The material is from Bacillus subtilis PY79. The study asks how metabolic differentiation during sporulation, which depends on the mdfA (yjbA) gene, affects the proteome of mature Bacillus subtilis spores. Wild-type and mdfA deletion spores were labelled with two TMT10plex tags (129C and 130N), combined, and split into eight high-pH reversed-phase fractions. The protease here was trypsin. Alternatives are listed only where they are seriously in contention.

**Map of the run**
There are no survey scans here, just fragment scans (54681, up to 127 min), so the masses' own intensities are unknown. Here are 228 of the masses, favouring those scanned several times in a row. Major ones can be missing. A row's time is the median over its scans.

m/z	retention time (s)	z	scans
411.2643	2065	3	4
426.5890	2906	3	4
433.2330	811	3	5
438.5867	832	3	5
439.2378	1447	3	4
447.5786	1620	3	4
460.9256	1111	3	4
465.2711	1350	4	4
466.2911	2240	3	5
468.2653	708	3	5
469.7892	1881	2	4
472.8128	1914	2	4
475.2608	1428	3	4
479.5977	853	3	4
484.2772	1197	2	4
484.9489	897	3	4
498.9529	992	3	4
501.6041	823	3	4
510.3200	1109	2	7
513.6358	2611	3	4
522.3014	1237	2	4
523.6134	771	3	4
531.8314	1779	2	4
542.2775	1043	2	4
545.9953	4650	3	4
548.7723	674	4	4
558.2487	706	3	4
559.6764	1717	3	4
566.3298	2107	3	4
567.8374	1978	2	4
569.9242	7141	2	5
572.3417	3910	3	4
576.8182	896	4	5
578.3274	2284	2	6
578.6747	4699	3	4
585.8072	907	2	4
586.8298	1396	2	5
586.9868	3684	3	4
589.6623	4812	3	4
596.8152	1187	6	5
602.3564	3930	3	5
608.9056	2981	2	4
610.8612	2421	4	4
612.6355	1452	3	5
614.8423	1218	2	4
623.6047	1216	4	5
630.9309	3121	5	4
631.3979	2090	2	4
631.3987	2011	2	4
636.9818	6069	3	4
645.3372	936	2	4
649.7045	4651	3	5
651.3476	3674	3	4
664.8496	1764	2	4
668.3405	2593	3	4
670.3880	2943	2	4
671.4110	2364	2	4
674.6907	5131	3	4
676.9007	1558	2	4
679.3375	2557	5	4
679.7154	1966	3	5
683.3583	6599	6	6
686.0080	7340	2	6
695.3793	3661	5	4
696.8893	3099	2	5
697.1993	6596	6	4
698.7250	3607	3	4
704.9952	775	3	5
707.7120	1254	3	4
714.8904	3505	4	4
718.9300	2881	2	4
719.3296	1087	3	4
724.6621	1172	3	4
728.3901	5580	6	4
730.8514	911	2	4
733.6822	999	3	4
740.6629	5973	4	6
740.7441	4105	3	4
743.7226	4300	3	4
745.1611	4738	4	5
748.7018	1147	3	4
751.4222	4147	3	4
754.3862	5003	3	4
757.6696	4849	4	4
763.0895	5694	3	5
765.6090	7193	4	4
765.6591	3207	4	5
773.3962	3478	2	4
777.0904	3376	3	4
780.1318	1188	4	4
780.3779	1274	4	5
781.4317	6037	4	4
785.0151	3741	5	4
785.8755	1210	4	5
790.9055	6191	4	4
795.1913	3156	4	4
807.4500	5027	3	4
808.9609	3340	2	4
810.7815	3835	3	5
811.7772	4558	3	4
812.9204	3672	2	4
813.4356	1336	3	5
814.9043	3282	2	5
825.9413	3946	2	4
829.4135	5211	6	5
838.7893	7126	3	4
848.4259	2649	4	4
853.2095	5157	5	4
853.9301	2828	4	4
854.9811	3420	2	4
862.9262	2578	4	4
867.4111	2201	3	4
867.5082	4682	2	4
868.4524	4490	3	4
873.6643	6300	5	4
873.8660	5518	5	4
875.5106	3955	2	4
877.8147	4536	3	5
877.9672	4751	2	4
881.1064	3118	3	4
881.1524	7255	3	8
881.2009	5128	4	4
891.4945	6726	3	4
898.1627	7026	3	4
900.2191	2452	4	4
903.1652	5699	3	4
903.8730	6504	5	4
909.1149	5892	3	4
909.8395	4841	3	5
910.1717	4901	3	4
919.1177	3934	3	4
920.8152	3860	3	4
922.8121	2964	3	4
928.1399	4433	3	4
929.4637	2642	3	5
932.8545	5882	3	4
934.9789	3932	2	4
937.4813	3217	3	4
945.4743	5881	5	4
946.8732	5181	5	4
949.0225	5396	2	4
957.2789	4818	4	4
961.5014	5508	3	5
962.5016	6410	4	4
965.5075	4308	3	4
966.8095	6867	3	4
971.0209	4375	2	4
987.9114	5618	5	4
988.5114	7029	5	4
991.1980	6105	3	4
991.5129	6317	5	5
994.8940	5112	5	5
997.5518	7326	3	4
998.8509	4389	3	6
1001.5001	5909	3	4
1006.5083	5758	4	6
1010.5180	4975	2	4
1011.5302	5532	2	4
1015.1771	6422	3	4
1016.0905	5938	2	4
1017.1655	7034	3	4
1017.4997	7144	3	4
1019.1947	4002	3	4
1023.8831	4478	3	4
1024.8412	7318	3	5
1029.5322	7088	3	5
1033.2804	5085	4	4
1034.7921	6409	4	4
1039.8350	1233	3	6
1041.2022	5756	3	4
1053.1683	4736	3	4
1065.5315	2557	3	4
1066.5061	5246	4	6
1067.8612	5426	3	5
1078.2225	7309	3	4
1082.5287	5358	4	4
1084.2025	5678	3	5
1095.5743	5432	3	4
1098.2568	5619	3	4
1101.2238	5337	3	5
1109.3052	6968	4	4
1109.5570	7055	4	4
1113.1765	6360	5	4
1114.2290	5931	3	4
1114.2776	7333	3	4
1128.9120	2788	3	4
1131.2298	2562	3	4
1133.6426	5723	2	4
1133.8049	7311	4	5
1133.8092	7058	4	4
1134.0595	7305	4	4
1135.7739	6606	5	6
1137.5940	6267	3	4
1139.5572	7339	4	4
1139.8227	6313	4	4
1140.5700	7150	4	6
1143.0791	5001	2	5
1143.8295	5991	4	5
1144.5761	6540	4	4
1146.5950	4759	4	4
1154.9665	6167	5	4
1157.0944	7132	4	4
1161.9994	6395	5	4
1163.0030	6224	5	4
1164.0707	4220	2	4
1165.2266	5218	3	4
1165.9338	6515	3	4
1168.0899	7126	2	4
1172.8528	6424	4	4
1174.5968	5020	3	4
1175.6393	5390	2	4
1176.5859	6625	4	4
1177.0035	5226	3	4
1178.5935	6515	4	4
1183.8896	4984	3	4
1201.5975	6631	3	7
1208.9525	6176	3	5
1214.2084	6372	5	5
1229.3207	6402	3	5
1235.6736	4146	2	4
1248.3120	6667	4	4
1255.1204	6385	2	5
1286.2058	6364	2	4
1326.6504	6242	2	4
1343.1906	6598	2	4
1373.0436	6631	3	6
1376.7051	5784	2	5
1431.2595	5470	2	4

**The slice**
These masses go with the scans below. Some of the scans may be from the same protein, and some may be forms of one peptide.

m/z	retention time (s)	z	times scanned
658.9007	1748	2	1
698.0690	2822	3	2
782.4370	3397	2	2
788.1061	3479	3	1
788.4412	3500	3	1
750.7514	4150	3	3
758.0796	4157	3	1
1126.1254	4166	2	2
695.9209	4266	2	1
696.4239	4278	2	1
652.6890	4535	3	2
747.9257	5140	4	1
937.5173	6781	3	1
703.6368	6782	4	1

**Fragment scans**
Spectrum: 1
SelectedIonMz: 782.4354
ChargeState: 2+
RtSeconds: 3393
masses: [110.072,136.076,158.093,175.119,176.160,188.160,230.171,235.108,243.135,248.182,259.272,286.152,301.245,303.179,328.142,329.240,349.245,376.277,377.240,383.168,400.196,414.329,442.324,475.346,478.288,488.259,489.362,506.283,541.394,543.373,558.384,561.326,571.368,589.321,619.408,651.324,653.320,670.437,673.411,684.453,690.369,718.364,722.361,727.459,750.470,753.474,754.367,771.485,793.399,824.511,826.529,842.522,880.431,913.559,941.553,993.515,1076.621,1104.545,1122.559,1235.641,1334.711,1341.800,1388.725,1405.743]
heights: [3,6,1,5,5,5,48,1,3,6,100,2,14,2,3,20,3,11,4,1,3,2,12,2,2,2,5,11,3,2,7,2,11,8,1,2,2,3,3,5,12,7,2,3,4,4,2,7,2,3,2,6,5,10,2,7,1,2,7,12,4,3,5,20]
Candidate peptides:
#1 [TMT6plex]-VIELSAAYANQR (confident)
Protein: Probable acyl-CoA dehydrogenase (fadE, O32176)
Annotated peaks: 175.119 y1 +R, 303.179 y2 +Q, 488.259 y4 +AN, 651.324 y5 +Y, 722.361 y6 +A, 793.399 y7 +A, 880.431 y8 +S, 993.515 y9 +L, 1122.559 y10 +E, 1235.641 y11 +I, 329.240 b1 +[TMT6plex]-V, 442.324 b2 +I, 571.368 b3 +E, 684.453 b4 +L, 771.485 b5 +S, 842.522 b6 +A, 913.559 b7 +A, 1076.621 b8 +Y, 158.093 y1-NH3, 286.152 y2-NH3, 400.196 y3-NH3, 1104.545 y10-H2O, 753.474 b5-H2O, 824.511 b6-H2O, 301.245 a1, 414.329 a2, 543.373 a3, 136.076 Y immonium, 230.171 intact tag

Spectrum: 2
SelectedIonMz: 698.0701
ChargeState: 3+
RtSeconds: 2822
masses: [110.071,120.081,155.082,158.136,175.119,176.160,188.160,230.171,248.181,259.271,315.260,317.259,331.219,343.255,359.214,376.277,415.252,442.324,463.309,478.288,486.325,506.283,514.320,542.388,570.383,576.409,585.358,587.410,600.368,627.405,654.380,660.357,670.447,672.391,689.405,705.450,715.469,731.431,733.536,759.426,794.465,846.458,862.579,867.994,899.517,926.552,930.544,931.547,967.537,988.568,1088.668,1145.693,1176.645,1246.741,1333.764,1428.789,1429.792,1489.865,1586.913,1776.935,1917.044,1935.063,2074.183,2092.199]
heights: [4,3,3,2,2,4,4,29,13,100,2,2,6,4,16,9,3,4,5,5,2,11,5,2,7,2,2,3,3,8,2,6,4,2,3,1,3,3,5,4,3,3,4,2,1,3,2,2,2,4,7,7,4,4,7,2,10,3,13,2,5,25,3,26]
Candidate peptides:
#1 [TMT6plex]-EFPGVSTGPEEK[TMT6plex]K[TMT6plex] (confident)
Protein: Probable acyl-CoA dehydrogenase (fadE, O32176)
Annotated peaks: 376.277 y1 +K[TMT6plex], 733.536 y2 +K[TMT6plex], 862.579 y3 +E, 1088.668 y5 +PE, 1145.693 y6 +G, 1246.741 y7 +T, 1333.764 y8 +S, 1489.865 y10 +GV, 1586.913 y11 +P, 359.214 b1 +[TMT6plex]-E, 506.283 b2 +F, 660.357 b4 +PG, 759.426 b5 +V, 846.458 b6 +S, 331.219 a1, 478.288 a2, 731.431 a5, 2092.199 prec, 120.081 F immonium, 230.171 intact tag

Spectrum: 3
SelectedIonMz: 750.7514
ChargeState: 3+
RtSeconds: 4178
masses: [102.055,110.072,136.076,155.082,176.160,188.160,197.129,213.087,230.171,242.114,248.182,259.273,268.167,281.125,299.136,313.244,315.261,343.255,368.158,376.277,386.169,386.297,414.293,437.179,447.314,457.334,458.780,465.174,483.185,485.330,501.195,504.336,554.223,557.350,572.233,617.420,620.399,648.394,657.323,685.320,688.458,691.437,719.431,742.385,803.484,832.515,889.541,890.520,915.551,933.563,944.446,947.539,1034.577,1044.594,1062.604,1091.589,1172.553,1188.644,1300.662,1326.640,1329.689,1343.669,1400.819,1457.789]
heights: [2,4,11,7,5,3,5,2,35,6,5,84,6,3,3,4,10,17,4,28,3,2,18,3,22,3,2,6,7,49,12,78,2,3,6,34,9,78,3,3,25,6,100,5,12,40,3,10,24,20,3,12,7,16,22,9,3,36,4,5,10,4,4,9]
Candidate peptides:
#1 [TMT6plex]-IAAYALTEPGSGSDALGAK[TMT6plex] (confident)
Protein: Probable acyl-CoA dehydrogenase (fadE, O32176)
Annotated peaks: 376.277 y1 +K[TMT6plex], 447.314 y2 +A, 504.336 y3 +G, 617.420 y4 +L, 688.458 y5 +A, 803.484 y6 +D, 890.520 y7 +S, 947.539 y8 +G, 1034.577 y9 +S, 1091.589 y10 +G, 1188.644 y11 +P, 343.255 b1 +[TMT6plex]-I, 414.293 b2 +A, 485.330 b3 +A, 648.394 b4 +Y, 719.431 b5 +A, 832.515 b6 +L, 933.563 b7 +T, 1062.604 b8 +E, 1300.662 y12-NH3, 915.551 b7-H2O, 1044.594 b8-H2O, 315.261 a1, 386.297 a2, 457.334 a3, 620.399 a4, 691.437 a5, 155.082 int. PG, 242.114 int. PGS, 299.136 int. PGSG, 386.169 int. PGSGS, 501.195 int. PGSGSD, 102.055 E immonium, 136.076 Y immonium, 230.171 intact tag

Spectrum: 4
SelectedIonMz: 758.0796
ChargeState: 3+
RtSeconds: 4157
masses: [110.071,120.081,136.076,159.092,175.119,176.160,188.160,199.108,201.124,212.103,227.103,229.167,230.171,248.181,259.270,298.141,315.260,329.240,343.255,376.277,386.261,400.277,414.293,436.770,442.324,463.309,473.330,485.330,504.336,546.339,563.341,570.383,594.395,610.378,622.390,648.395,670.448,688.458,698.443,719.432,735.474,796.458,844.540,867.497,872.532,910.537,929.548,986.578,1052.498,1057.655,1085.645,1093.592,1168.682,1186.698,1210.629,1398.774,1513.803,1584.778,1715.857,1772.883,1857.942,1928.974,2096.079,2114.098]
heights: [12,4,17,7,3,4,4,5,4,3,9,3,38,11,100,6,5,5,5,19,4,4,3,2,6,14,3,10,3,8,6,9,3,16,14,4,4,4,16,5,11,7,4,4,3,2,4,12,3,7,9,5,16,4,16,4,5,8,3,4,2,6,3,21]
Relative to scan 3, the neutral mass is about 21.98 Da heavier. Shared peaks include scan 3's b1, b2, b3, b4, b5, y1, y3 and y5. Shifted by that mass: scan 3's y11 to 1210.629.
Candidate peptides:
#1 [TMT6plex]-IAAYALTEPGSGSDALGAK[TMT6plex], carrying a sodium ion in place of a proton (+21.982 Da) at an undetermined site (fairly confident)
Protein: Probable acyl-CoA dehydrogenase (fadE, O32176)
Annotated peaks: 376.277 y1 +K[TMT6plex], 504.336 y3 +GA, 688.458 y5 +AL, 1210.629 y11, 343.255 b1 +[TMT6plex]-I, 414.293 b2 +A, 485.330 b3 +A, 648.395 b4 +Y, 719.432 b5 +A, 1584.778 b14, 315.260 a1, 136.076 Y immonium, 230.171 intact tag

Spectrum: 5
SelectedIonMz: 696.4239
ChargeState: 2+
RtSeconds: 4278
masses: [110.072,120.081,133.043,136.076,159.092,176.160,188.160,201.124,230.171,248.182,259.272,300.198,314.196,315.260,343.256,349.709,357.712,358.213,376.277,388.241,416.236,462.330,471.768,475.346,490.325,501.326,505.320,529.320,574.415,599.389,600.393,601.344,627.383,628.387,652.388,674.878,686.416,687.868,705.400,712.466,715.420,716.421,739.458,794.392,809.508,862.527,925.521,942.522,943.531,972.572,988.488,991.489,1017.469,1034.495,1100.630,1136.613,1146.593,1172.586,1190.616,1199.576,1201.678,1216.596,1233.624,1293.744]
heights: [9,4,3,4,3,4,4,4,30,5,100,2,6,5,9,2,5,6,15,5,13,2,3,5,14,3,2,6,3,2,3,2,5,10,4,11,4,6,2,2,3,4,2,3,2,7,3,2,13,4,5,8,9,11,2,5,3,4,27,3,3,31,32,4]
Candidate peptides:
#1 [TMT6plex]-GELPLFEK[TMT6plex] at M+1 (leaning)
Protein: Probable acyl-CoA dehydrogenase (fadE, O32176), if the peptide is right
Annotated peaks: 376.277 y1 +K[TMT6plex], 505.320 y2 +E, 652.388 y3 +F, 862.527 y5 +PL, 416.236 b2 +[TMT6plex]-GE, 529.320 b3 +L, 739.458 b5 +PL, 388.241 a2, 501.326 a3, 120.081 F immonium, 230.171 intact tag

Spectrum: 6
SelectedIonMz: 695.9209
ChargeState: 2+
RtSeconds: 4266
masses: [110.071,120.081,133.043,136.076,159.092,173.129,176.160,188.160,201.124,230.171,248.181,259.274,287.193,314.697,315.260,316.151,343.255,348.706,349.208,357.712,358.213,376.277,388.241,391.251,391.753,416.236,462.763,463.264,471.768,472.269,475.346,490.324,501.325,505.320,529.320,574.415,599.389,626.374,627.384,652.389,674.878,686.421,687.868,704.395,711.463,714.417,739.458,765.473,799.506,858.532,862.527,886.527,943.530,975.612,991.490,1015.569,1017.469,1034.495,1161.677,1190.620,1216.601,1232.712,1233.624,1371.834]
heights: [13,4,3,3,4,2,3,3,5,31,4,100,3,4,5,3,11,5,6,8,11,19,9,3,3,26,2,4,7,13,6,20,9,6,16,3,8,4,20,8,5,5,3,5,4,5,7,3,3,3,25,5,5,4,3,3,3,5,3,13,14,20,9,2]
Candidate peptides:
#1 [TMT6plex]-GELPLFEK[TMT6plex] (confident)
Protein: Probable acyl-CoA dehydrogenase (fadE, O32176)
Annotated peaks: 376.277 y1 +K[TMT6plex], 505.320 y2 +E, 652.389 y3 +F, 765.473 y4 +L, 862.527 y5 +P, 975.612 y6 +L, 287.193 b1 +[TMT6plex]-G, 416.236 b2 +E, 529.320 b3 +L, 626.374 b4 +P, 739.458 b5 +L, 886.527 b6 +F, 1015.569 b7 +E, 388.241 a2, 501.325 a3, 711.463 a5, 858.532 a6, 358.213 int. PLF, 120.081 F immonium, 230.171 intact tag

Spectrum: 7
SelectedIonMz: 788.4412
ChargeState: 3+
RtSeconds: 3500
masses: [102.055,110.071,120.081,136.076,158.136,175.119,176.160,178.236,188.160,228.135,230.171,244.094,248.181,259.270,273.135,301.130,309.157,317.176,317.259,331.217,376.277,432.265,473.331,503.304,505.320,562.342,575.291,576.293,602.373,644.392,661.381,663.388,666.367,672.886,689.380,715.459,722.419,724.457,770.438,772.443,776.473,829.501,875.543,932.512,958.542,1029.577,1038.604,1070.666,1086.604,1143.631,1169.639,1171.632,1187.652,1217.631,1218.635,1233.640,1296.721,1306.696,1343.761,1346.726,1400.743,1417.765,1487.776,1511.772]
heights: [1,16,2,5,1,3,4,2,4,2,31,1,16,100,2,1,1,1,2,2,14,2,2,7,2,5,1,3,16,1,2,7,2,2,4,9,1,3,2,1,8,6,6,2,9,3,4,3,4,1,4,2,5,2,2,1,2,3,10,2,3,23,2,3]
Candidate peptides:
#1 [TMT6plex]-TTAVLNEAGTHYVLTGEK[TMT6plex] at M+1 (confident)
Protein: Probable acyl-CoA dehydrogenase (fadE, O32176)
Annotated peaks: 376.277 y1 +K[TMT6plex], 505.320 y2 +E, 562.342 y3 +G, 663.388 y4 +T, 776.473 y5 +L, 875.543 y6 +V, 1038.604 y7 +Y, 331.217 b1 +[TMT6plex]-T, 432.265 b2 +T, 503.304 b3 +A, 602.373 b4 +V, 715.459 b5 +L, 829.501 b6 +N, 958.542 b7 +E, 1029.577 b8 +A, 1086.604 b9 +G, 1187.652 b10 +T, 1487.776 b12 +HY, 1169.639 b10-H2O, 1306.696 b11-H2O, 102.055 E immonium, 110.071 H immonium, 136.076 Y immonium, 230.171 intact tag

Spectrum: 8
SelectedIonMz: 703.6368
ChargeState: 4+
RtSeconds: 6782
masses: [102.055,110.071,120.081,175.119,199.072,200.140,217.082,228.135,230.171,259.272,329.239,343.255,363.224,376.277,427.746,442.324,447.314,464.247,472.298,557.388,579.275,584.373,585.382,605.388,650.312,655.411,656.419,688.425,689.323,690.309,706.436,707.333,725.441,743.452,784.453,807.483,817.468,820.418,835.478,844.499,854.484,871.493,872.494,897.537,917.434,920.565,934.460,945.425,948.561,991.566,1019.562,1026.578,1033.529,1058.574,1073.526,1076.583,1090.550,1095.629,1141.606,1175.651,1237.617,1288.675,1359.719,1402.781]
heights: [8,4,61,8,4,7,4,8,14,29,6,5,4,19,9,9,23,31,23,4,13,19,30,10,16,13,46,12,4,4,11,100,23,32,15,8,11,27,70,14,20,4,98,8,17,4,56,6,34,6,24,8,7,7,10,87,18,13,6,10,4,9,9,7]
Candidate peptides:
#1 [TMT6plex]-VLYTEIFVQEAFN[Deamidated]EIEAHAK[TMT6plex] at M+1 (fairly confident)
Protein: Probable acyl-CoA dehydrogenase (fadE, O32176)
Annotated peaks: 376.277 y1 +K[TMT6plex], 447.314 y2 +A, 584.373 y3 +H, 655.411 y4 +A, 784.453 y5 +E, 897.537 y6 +I, 1026.578 y7 +E, 1141.606 y8 +N[Deamidated], 1288.675 y9 +F, 1359.719 y10 +A, 329.239 b1 +[TMT6plex]-V, 442.324 b2 +L, 605.388 b3 +Y, 706.436 b4 +T, 835.478 b5 +E, 948.561 b6 +I, 1095.629 b7 +F, 688.425 b4-H2O, 817.468 b5-H2O, 807.483 a5, 920.565 a6, 102.055 E immonium, 110.071 H immonium, 120.081 F immonium, 230.171 intact tag, 585.382 y3 iso1, 656.419 y4 iso1

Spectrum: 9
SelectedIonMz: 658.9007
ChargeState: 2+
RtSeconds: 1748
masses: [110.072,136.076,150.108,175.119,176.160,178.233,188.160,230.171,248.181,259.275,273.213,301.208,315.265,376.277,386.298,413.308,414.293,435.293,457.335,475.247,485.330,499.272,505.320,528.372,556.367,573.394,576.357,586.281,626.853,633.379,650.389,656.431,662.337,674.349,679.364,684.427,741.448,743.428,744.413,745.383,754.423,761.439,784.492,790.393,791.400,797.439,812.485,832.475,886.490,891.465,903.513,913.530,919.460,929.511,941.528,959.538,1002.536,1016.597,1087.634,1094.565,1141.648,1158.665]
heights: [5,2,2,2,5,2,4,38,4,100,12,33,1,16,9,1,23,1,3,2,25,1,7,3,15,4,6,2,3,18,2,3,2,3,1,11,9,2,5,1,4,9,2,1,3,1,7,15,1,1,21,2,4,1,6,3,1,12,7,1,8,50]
Candidate peptides:
#1 [TMT6plex]-AIAAQGAEK[TMT6plex] (confident)
Protein: Probable acyl-CoA dehydrogenase (fadE, O32176)
Annotated peaks: 376.277 y1 +K[TMT6plex], 505.320 y2 +E, 576.357 y3 +A, 633.379 y4 +G, 761.439 y5 +Q, 832.475 y6 +A, 903.513 y7 +A, 1016.597 y8 +I, 301.208 b1 +[TMT6plex]-A, 414.293 b2 +I, 485.330 b3 +A, 556.367 b4 +A, 684.427 b5 +Q, 741.448 b6 +G, 812.485 b7 +A, 941.528 b8 +E, 743.428 y5-H2O, 744.413 y5-NH3, 886.490 y7-NH3, 273.213 a1, 386.298 a2, 457.335 a3, 528.372 a4, 656.431 a5, 784.492 a7, 913.530 a8, 650.389 prec-NH3^2, 230.171 intact tag

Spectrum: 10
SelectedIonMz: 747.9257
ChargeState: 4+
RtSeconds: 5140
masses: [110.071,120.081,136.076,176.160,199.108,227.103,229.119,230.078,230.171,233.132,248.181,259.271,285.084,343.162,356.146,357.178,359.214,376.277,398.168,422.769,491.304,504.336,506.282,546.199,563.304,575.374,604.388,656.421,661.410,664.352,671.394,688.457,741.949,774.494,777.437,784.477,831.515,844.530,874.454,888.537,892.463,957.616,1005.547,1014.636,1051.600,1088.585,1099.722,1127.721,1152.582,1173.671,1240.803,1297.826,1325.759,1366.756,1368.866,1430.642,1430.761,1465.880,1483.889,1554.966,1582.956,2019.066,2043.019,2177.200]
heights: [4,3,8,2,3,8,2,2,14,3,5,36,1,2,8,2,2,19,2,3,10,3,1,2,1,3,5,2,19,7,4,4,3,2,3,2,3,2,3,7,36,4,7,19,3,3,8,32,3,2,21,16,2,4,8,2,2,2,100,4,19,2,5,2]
Candidate peptides:
#1 [TMT6plex]-K[TMT6plex]AGELGLLGADVPEEYGGLGLDK[TMT6plex] (confident)
Protein: Probable acyl-CoA dehydrogenase (fadE, O32176)
Annotated peaks: 376.277 y1 +K[TMT6plex], 491.304 y2 +D, 604.388 y3 +L, 661.410 y4 +G, 774.494 y5 +L, 831.515 y6 +G, 888.537 y7 +G, 1051.600 y8 +Y, 844.530 b4, 422.769 b4^2, 957.616 b5 +L, 1014.636 b6 +G, 1127.721 b7 +L, 1240.803 b8 +L, 1297.826 b9 +G, 1368.866 b10 +A, 1483.889 b11 +D, 1582.956 b12 +V, 1465.880 b11-H2O, 1099.722 a7, 1554.966 a12, 199.108 int. PE-CO, 227.103 int. PE, 229.119 int. LD, 343.162 int. GADV, 356.146 int. PEE, 357.178 int. GELG, 136.076 Y immonium, 230.171 intact tag

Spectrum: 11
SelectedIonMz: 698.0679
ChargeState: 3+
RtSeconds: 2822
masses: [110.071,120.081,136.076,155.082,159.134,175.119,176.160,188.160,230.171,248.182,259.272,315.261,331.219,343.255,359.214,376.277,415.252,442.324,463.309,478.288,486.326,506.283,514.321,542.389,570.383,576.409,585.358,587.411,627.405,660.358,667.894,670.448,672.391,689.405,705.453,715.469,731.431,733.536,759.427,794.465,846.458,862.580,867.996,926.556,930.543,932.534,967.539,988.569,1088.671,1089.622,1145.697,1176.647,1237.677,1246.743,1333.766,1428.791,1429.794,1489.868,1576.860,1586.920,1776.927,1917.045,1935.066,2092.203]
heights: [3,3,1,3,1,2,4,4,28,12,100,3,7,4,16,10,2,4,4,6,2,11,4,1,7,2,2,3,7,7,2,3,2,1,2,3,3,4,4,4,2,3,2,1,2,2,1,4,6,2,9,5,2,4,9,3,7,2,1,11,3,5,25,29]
The same precursor as scan 2 and at about the same time. The peaks in common include scan 2's y2, y3, y5, y6, y7, y8, y10 and y11.
Candidate peptides:
#1 [TMT6plex]-EFPGVSTGPEEK[TMT6plex]K[TMT6plex] (confident)
Protein: Probable acyl-CoA dehydrogenase (fadE, O32176)
Annotated peaks: 376.277 y1 +K[TMT6plex], 733.536 y2 +K[TMT6plex], 862.580 y3 +E, 1088.671 y5 +PE, 1145.697 y6 +G, 1246.743 y7 +T, 1333.766 y8 +S, 1489.868 y10 +GV, 1586.920 y11 +P, 359.214 b1 +[TMT6plex]-E, 506.283 b2 +F, 660.358 b4 +PG, 759.427 b5 +V, 846.458 b6 +S, 331.219 a1, 478.288 a2, 731.431 a5, 2092.203 prec, 120.081 F immonium, 230.171 intact tag

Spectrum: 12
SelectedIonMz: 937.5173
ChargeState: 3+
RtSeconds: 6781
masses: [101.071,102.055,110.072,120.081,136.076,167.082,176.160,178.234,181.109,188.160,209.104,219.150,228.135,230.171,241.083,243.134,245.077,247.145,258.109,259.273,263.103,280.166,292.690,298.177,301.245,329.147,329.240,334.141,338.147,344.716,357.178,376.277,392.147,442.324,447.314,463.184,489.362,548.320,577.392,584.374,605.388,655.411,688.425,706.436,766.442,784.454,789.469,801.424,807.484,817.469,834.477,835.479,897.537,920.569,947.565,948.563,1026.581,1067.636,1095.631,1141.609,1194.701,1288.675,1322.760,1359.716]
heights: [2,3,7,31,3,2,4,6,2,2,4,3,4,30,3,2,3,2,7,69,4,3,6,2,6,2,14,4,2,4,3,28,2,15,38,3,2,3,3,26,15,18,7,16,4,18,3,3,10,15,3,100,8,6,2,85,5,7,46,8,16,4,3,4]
Candidate peptides:
#1 [TMT6plex]-VLYTEIFVQEAFN[Deamidated]EIEAHAK[TMT6plex] (fairly confident)
Protein: Probable acyl-CoA dehydrogenase (fadE, O32176)
Annotated peaks: 376.277 y1 +K[TMT6plex], 447.314 y2 +A, 584.374 y3 +H, 292.690 y3^2, 655.411 y4 +A, 784.454 y5 +E, 897.537 y6 +I, 1026.581 y7 +E, 1141.609 y8 +N[Deamidated], 1288.675 y9 +F, 1359.716 y10 +A, 329.240 b1 +[TMT6plex]-V, 442.324 b2 +L, 605.388 b3 +Y, 706.436 b4 +T, 835.479 b5 +E, 948.563 b6 +I, 1095.631 b7 +F, 1194.701 b8 +V, 1322.760 b9 +Q, 766.442 y5-H2O, 688.425 b4-H2O, 817.469 b5-H2O, 301.245 a1, 577.392 a3, 807.484 a5, 920.569 a6, 1067.636 a7, 181.109 int. AH-CO, 209.104 int. AH, 219.150 int. FV-CO, 228.135 int. VQ, 243.134 int. EI, 245.077 int. N[Deamidated]E, 247.145 int. FV, 258.109 int. QE, 263.103 int. FN[Deamidated], 329.147 int. QEA, 334.141 int. AFN[Deamidated], 338.147 int. EAH, 357.178 int. VQE, 392.147 int. FN[Deamidated]E, 463.184 int. EAFN[Deamidated], 101.071 Q immonium, 102.055 E immonium, 110.072 H immonium, 120.081 F immonium, 136.076 Y immonium, 230.171 intact tag

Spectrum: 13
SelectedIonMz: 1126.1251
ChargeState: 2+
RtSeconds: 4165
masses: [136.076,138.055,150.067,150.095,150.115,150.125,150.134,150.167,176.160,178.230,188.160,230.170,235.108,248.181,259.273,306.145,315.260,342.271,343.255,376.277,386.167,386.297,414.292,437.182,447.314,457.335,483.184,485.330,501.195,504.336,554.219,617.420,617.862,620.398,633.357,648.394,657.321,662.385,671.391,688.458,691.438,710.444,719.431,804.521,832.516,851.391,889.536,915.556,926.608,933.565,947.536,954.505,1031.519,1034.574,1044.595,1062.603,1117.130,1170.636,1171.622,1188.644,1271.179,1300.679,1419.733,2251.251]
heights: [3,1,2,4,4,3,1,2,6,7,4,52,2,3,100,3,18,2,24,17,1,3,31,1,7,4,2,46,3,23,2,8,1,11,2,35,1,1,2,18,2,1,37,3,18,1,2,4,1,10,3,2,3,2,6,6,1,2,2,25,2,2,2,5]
Candidate peptides:
#1 [TMT6plex]-IAAYALTEPGSGSDALGAK[TMT6plex] at M+1 (confident)
Protein: Probable acyl-CoA dehydrogenase (fadE, O32176)
Annotated peaks: 376.277 y1 +K[TMT6plex], 447.314 y2 +A, 504.336 y3 +G, 617.420 y4 +L, 688.458 y5 +A, 947.536 y8 +GSD, 1034.574 y9 +S, 1188.644 y11 +PG, 954.505 y18^2, 343.255 b1 +[TMT6plex]-I, 414.292 b2 +A, 485.330 b3 +A, 648.394 b4 +Y, 719.431 b5 +A, 832.516 b6 +L, 933.565 b7 +T, 1062.603 b8 +E, 1170.636 y11-H2O, 1171.622 y11-NH3, 915.556 b7-H2O, 1044.595 b8-H2O, 315.260 a1, 386.297 a2, 457.335 a3, 620.398 a4, 691.438 a5, 804.521 a6, 235.108 int. AY, 306.145 int. AAY, 386.167 int. PGSGS, 501.195 int. PGSGSD, 136.076 Y immonium, 230.170 intact tag

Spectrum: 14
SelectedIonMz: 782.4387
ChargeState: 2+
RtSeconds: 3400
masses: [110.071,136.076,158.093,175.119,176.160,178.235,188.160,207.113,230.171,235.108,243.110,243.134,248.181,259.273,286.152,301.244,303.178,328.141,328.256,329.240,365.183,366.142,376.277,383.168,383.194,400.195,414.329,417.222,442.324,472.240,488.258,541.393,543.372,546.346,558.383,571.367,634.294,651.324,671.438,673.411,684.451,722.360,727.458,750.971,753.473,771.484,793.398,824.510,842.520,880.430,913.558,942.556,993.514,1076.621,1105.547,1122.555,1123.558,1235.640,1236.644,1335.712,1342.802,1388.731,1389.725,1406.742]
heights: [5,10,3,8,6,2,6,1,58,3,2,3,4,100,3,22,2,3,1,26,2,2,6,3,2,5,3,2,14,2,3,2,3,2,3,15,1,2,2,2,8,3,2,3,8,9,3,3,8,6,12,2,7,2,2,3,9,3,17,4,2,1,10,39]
The same precursor as scan 1 and at about the same time. Recurring here: that scan's y4, y5, y6, y7, y8, y9, y10 and y11.
Candidate peptides:
#1 [TMT6plex]-VIELSAAYANQR (confident)
Protein: Probable acyl-CoA dehydrogenase (fadE, O32176)
Annotated peaks: 175.119 y1 +R, 303.178 y2 +Q, 417.222 y3 +N, 488.258 y4 +A, 651.324 y5 +Y, 722.360 y6 +A, 793.398 y7 +A, 880.430 y8 +S, 993.514 y9 +L, 1122.555 y10 +E, 1235.640 y11 +I, 329.240 b1 +[TMT6plex]-V, 442.324 b2 +I, 571.367 b3 +E, 684.451 b4 +L, 771.484 b5 +S, 842.520 b6 +A, 913.558 b7 +A, 1076.621 b8 +Y, 158.093 y1-NH3, 286.152 y2-NH3, 400.195 y3-NH3, 634.294 y5-NH3, 753.473 b5-H2O, 824.510 b6-H2O, 301.244 a1, 414.329 a2, 543.372 a3, 136.076 Y immonium, 230.171 intact tag

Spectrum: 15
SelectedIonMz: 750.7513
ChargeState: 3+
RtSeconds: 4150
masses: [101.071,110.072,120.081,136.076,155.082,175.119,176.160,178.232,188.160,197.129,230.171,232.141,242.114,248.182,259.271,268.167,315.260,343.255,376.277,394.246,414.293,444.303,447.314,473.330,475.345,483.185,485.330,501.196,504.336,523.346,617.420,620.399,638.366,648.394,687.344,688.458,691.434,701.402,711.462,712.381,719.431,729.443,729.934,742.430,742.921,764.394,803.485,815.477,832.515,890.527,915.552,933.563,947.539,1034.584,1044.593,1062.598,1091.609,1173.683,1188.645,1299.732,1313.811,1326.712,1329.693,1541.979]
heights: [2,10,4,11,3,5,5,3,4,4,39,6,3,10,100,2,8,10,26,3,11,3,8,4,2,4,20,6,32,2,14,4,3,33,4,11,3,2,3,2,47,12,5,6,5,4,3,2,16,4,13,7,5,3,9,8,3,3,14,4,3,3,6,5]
The same precursor as scan 3 and at about the same time. Shared peaks include scan 3's y1, y2, y3, y4, y5, y6, y8 and y11.
Candidate peptides:
#1 [TMT6plex]-IAAYALTEPGSGSDALGAK[TMT6plex] (confident)
Protein: Probable acyl-CoA dehydrogenase (fadE, O32176)
Annotated peaks: 376.277 y1 +K[TMT6plex], 447.314 y2 +A, 504.336 y3 +G, 617.420 y4 +L, 688.458 y5 +A, 803.485 y6 +D, 947.539 y8 +GS, 1188.645 y11 +PGS, 343.255 b1 +[TMT6plex]-I, 414.293 b2 +A, 485.330 b3 +A, 648.394 b4 +Y, 719.431 b5 +A, 832.515 b6 +L, 933.563 b7 +T, 1062.598 b8 +E, 915.552 b7-H2O, 1044.593 b8-H2O, 315.260 a1, 620.399 a4, 691.434 a5, 155.082 int. PG, 242.114 int. PGS, 501.196 int. PGSGSD, 136.076 Y immonium, 230.171 intact tag

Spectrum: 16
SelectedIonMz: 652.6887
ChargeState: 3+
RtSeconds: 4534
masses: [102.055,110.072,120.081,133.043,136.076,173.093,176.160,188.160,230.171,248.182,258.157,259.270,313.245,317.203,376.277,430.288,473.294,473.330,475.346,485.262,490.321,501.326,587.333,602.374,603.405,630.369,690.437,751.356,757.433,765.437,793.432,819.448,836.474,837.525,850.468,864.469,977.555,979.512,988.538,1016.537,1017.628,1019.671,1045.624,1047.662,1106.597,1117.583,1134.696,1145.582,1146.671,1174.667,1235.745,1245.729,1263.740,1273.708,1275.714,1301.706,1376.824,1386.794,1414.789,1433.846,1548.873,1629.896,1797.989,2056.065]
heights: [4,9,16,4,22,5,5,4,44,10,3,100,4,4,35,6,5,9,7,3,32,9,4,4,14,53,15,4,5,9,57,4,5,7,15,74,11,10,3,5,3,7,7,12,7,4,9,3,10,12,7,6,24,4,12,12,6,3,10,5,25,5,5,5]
Candidate peptides:
#1 [TMT6plex]-SIAEYAIEC[Carbamidomethyl]SLNK[TMT6plex] (confident)
Protein: Probable acyl-CoA dehydrogenase (fadE, O32176)
Annotated peaks: 376.277 y1 +K[TMT6plex], 490.321 y2 +N, 603.405 y3 +L, 690.437 y4 +S, 850.468 y5 +C[Carbamidomethyl], 979.512 y6 +E, 317.203 b1 +[TMT6plex]-S, 430.288 b2 +I, 501.326 b3 +A, 630.369 b4 +E, 793.432 b5 +Y, 864.469 b6 +A, 977.555 b7 +I, 1106.597 b8 +E, 473.294 y2-NH3, 473.330 a3, 602.374 a4, 765.437 a5, 836.474 a6, 102.055 E immonium, 133.043 C(cam) immonium, 136.076 Y immonium, 230.171 intact tag

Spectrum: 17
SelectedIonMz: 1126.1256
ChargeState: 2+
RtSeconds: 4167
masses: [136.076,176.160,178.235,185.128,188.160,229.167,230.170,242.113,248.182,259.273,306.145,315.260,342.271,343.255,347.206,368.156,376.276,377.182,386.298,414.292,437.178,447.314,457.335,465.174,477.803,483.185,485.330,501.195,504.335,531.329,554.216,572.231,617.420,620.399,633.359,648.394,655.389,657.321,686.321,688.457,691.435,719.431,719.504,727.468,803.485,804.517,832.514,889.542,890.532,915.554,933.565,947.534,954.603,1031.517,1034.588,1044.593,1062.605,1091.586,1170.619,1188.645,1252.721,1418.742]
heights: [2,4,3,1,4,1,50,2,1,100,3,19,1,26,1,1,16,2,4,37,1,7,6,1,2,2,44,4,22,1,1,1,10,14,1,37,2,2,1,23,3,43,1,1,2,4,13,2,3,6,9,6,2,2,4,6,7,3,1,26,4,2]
Candidate peptides:
#1 [TMT6plex]-IAAYALTEPGSGSDALGAK[TMT6plex] at M+1 (confident)
Protein: Probable acyl-CoA dehydrogenase (fadE, O32176)
Annotated peaks: 376.276 y1 +K[TMT6plex], 447.314 y2 +A, 504.335 y3 +G, 617.420 y4 +L, 688.457 y5 +A, 803.485 y6 +D, 947.534 y8 +GS, 1091.586 y10 +GS, 1188.645 y11 +P, 1418.742 y13 +TE, 343.255 b1 +[TMT6plex]-I, 414.292 b2 +A, 485.330 b3 +A, 648.394 b4 +Y, 719.431 b5 +A, 832.514 b6 +L, 933.565 b7 +T, 1062.605 b8 +E, 915.554 b7-H2O, 1044.593 b8-H2O, 315.260 a1, 386.298 a2, 457.335 a3, 620.399 a4, 691.435 a5, 804.517 a6, 185.128 int. AL, 242.113 int. PGS, 306.145 int. AAY, 377.182 int. AAYA, 501.195 int. PGSGSD, 136.076 Y immonium, 230.170 intact tag

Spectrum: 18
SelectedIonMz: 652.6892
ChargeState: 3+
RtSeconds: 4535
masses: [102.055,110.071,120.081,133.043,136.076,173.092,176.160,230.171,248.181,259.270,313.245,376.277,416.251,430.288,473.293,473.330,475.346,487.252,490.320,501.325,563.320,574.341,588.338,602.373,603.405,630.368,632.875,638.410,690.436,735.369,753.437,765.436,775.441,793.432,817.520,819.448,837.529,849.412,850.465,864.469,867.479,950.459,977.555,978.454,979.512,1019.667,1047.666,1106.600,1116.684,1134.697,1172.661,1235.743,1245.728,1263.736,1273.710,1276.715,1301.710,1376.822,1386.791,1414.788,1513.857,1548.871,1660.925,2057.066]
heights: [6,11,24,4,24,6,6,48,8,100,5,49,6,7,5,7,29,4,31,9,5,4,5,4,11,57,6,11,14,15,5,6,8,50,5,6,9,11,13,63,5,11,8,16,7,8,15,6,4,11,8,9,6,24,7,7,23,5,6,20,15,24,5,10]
The same precursor as scan 16 and at about the same time. The peaks in common include that scan's b7, b8, y1, y2, y3, y4, y5 and y6.
Candidate peptides:
#1 [TMT6plex]-SIAEYAIEC[Carbamidomethyl]SLNK[TMT6plex] (confident)
Protein: Probable acyl-CoA dehydrogenase (fadE, O32176)
Annotated peaks: 376.277 y1 +K[TMT6plex], 490.320 y2 +N, 603.405 y3 +L, 690.436 y4 +S, 850.465 y5 +C[Carbamidomethyl], 979.512 y6 +E, 430.288 b2 +[TMT6plex]-SI, 501.325 b3 +A, 630.368 b4 +E, 793.432 b5 +Y, 864.469 b6 +A, 977.555 b7 +I, 1106.600 b8 +E, 473.293 y2-NH3, 473.330 a3, 602.373 a4, 765.436 a5, 102.055 E immonium, 133.043 C(cam) immonium, 136.076 Y immonium, 230.171 intact tag

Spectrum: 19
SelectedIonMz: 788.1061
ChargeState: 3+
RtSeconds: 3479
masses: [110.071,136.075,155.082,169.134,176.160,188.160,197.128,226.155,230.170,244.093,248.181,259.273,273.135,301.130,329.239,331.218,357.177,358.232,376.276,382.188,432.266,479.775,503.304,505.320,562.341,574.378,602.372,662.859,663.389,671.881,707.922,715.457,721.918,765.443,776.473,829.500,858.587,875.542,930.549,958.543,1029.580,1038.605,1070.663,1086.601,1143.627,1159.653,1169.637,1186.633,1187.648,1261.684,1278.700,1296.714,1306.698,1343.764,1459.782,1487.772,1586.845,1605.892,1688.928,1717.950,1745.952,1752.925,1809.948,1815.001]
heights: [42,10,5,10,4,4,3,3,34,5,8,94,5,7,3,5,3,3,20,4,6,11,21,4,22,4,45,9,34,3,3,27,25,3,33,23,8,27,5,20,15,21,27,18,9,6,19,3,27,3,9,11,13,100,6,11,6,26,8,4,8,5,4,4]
Candidate peptides:
#1 [TMT6plex]-TTAVLNEAGTHYVLTGEK[TMT6plex] (confident)
Protein: Probable acyl-CoA dehydrogenase (fadE, O32176)
Annotated peaks: 376.276 y1 +K[TMT6plex], 505.320 y2 +E, 562.341 y3 +G, 663.389 y4 +T, 776.473 y5 +L, 875.542 y6 +V, 1038.605 y7 +Y, 331.218 b1 +[TMT6plex]-T, 432.266 b2 +T, 503.304 b3 +A, 602.372 b4 +V, 715.457 b5 +L, 829.500 b6 +N, 958.543 b7 +E, 1029.580 b8 +A, 1086.601 b9 +G, 1187.648 b10 +T, 662.859 b11^2 +H, 1487.772 b12 +Y, 1586.845 b13 +V, 1169.637 b10-H2O, 1306.698 b11-H2O, 574.378 a4, 930.549 a7, 1159.653 a10, 1459.782 a12, 244.093 int. NE, 273.135 int. HY-CO, 301.130 int. HY, 357.177 int. LNE, 110.071 H immonium, 136.075 Y immonium, 230.170 intact tag

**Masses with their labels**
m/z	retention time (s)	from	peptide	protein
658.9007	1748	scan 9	[TMT6plex]-AIAAQGAEK[TMT6plex]	fadE
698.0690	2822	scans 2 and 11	[TMT6plex]-EFPGVSTGPEEK[TMT6plex]K[TMT6plex]	fadE
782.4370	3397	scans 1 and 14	[TMT6plex]-VIELSAAYANQR	fadE
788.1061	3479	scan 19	[TMT6plex]-TTAVLNEAGTHYVLTGEK[TMT6plex]	fadE
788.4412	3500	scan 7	[TMT6plex]-TTAVLNEAGTHYVLTGEK[TMT6plex] at M+1	fadE
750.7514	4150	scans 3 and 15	[TMT6plex]-IAAYALTEPGSGSDALGAK[TMT6plex]	fadE
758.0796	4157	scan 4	[TMT6plex]-IAAYALTEPGSGSDALGAK[TMT6plex], carrying a sodium ion in place of a proton (+21.982 Da) at an undetermined site	fadE
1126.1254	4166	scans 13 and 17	[TMT6plex]-IAAYALTEPGSGSDALGAK[TMT6plex] at M+1	fadE
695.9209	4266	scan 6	[TMT6plex]-GELPLFEK[TMT6plex]	fadE
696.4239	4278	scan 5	[TMT6plex]-GELPLFEK[TMT6plex] at M+1 (uncertain)	fadE, if the peptide is right
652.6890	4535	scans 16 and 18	[TMT6plex]-SIAEYAIEC[Carbamidomethyl]SLNK[TMT6plex]	fadE
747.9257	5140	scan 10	[TMT6plex]-K[TMT6plex]AGELGLLGADVPEEYGGLGLDK[TMT6plex]	fadE
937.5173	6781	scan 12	[TMT6plex]-VLYTEIFVQEAFN[Deamidated]EIEAHAK[TMT6plex]	fadE
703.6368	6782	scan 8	[TMT6plex]-VLYTEIFVQEAFN[Deamidated]EIEAHAK[TMT6plex] at M+1	fadE

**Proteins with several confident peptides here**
- Scans 1, 2, 3, 4, 6, 7, 8, 9, 10, 11, 12, 13, 14, 15, 16, 17, 18 and 19: 9 peptides of Probable acyl-CoA dehydrogenase (fadE, O32176). These scans cover residues 70-92, 145-181, 212-224, 280-291, 350-362, 426-433, 513-521 and 526-545 of its 594 residues. Scan 5 may belong here too.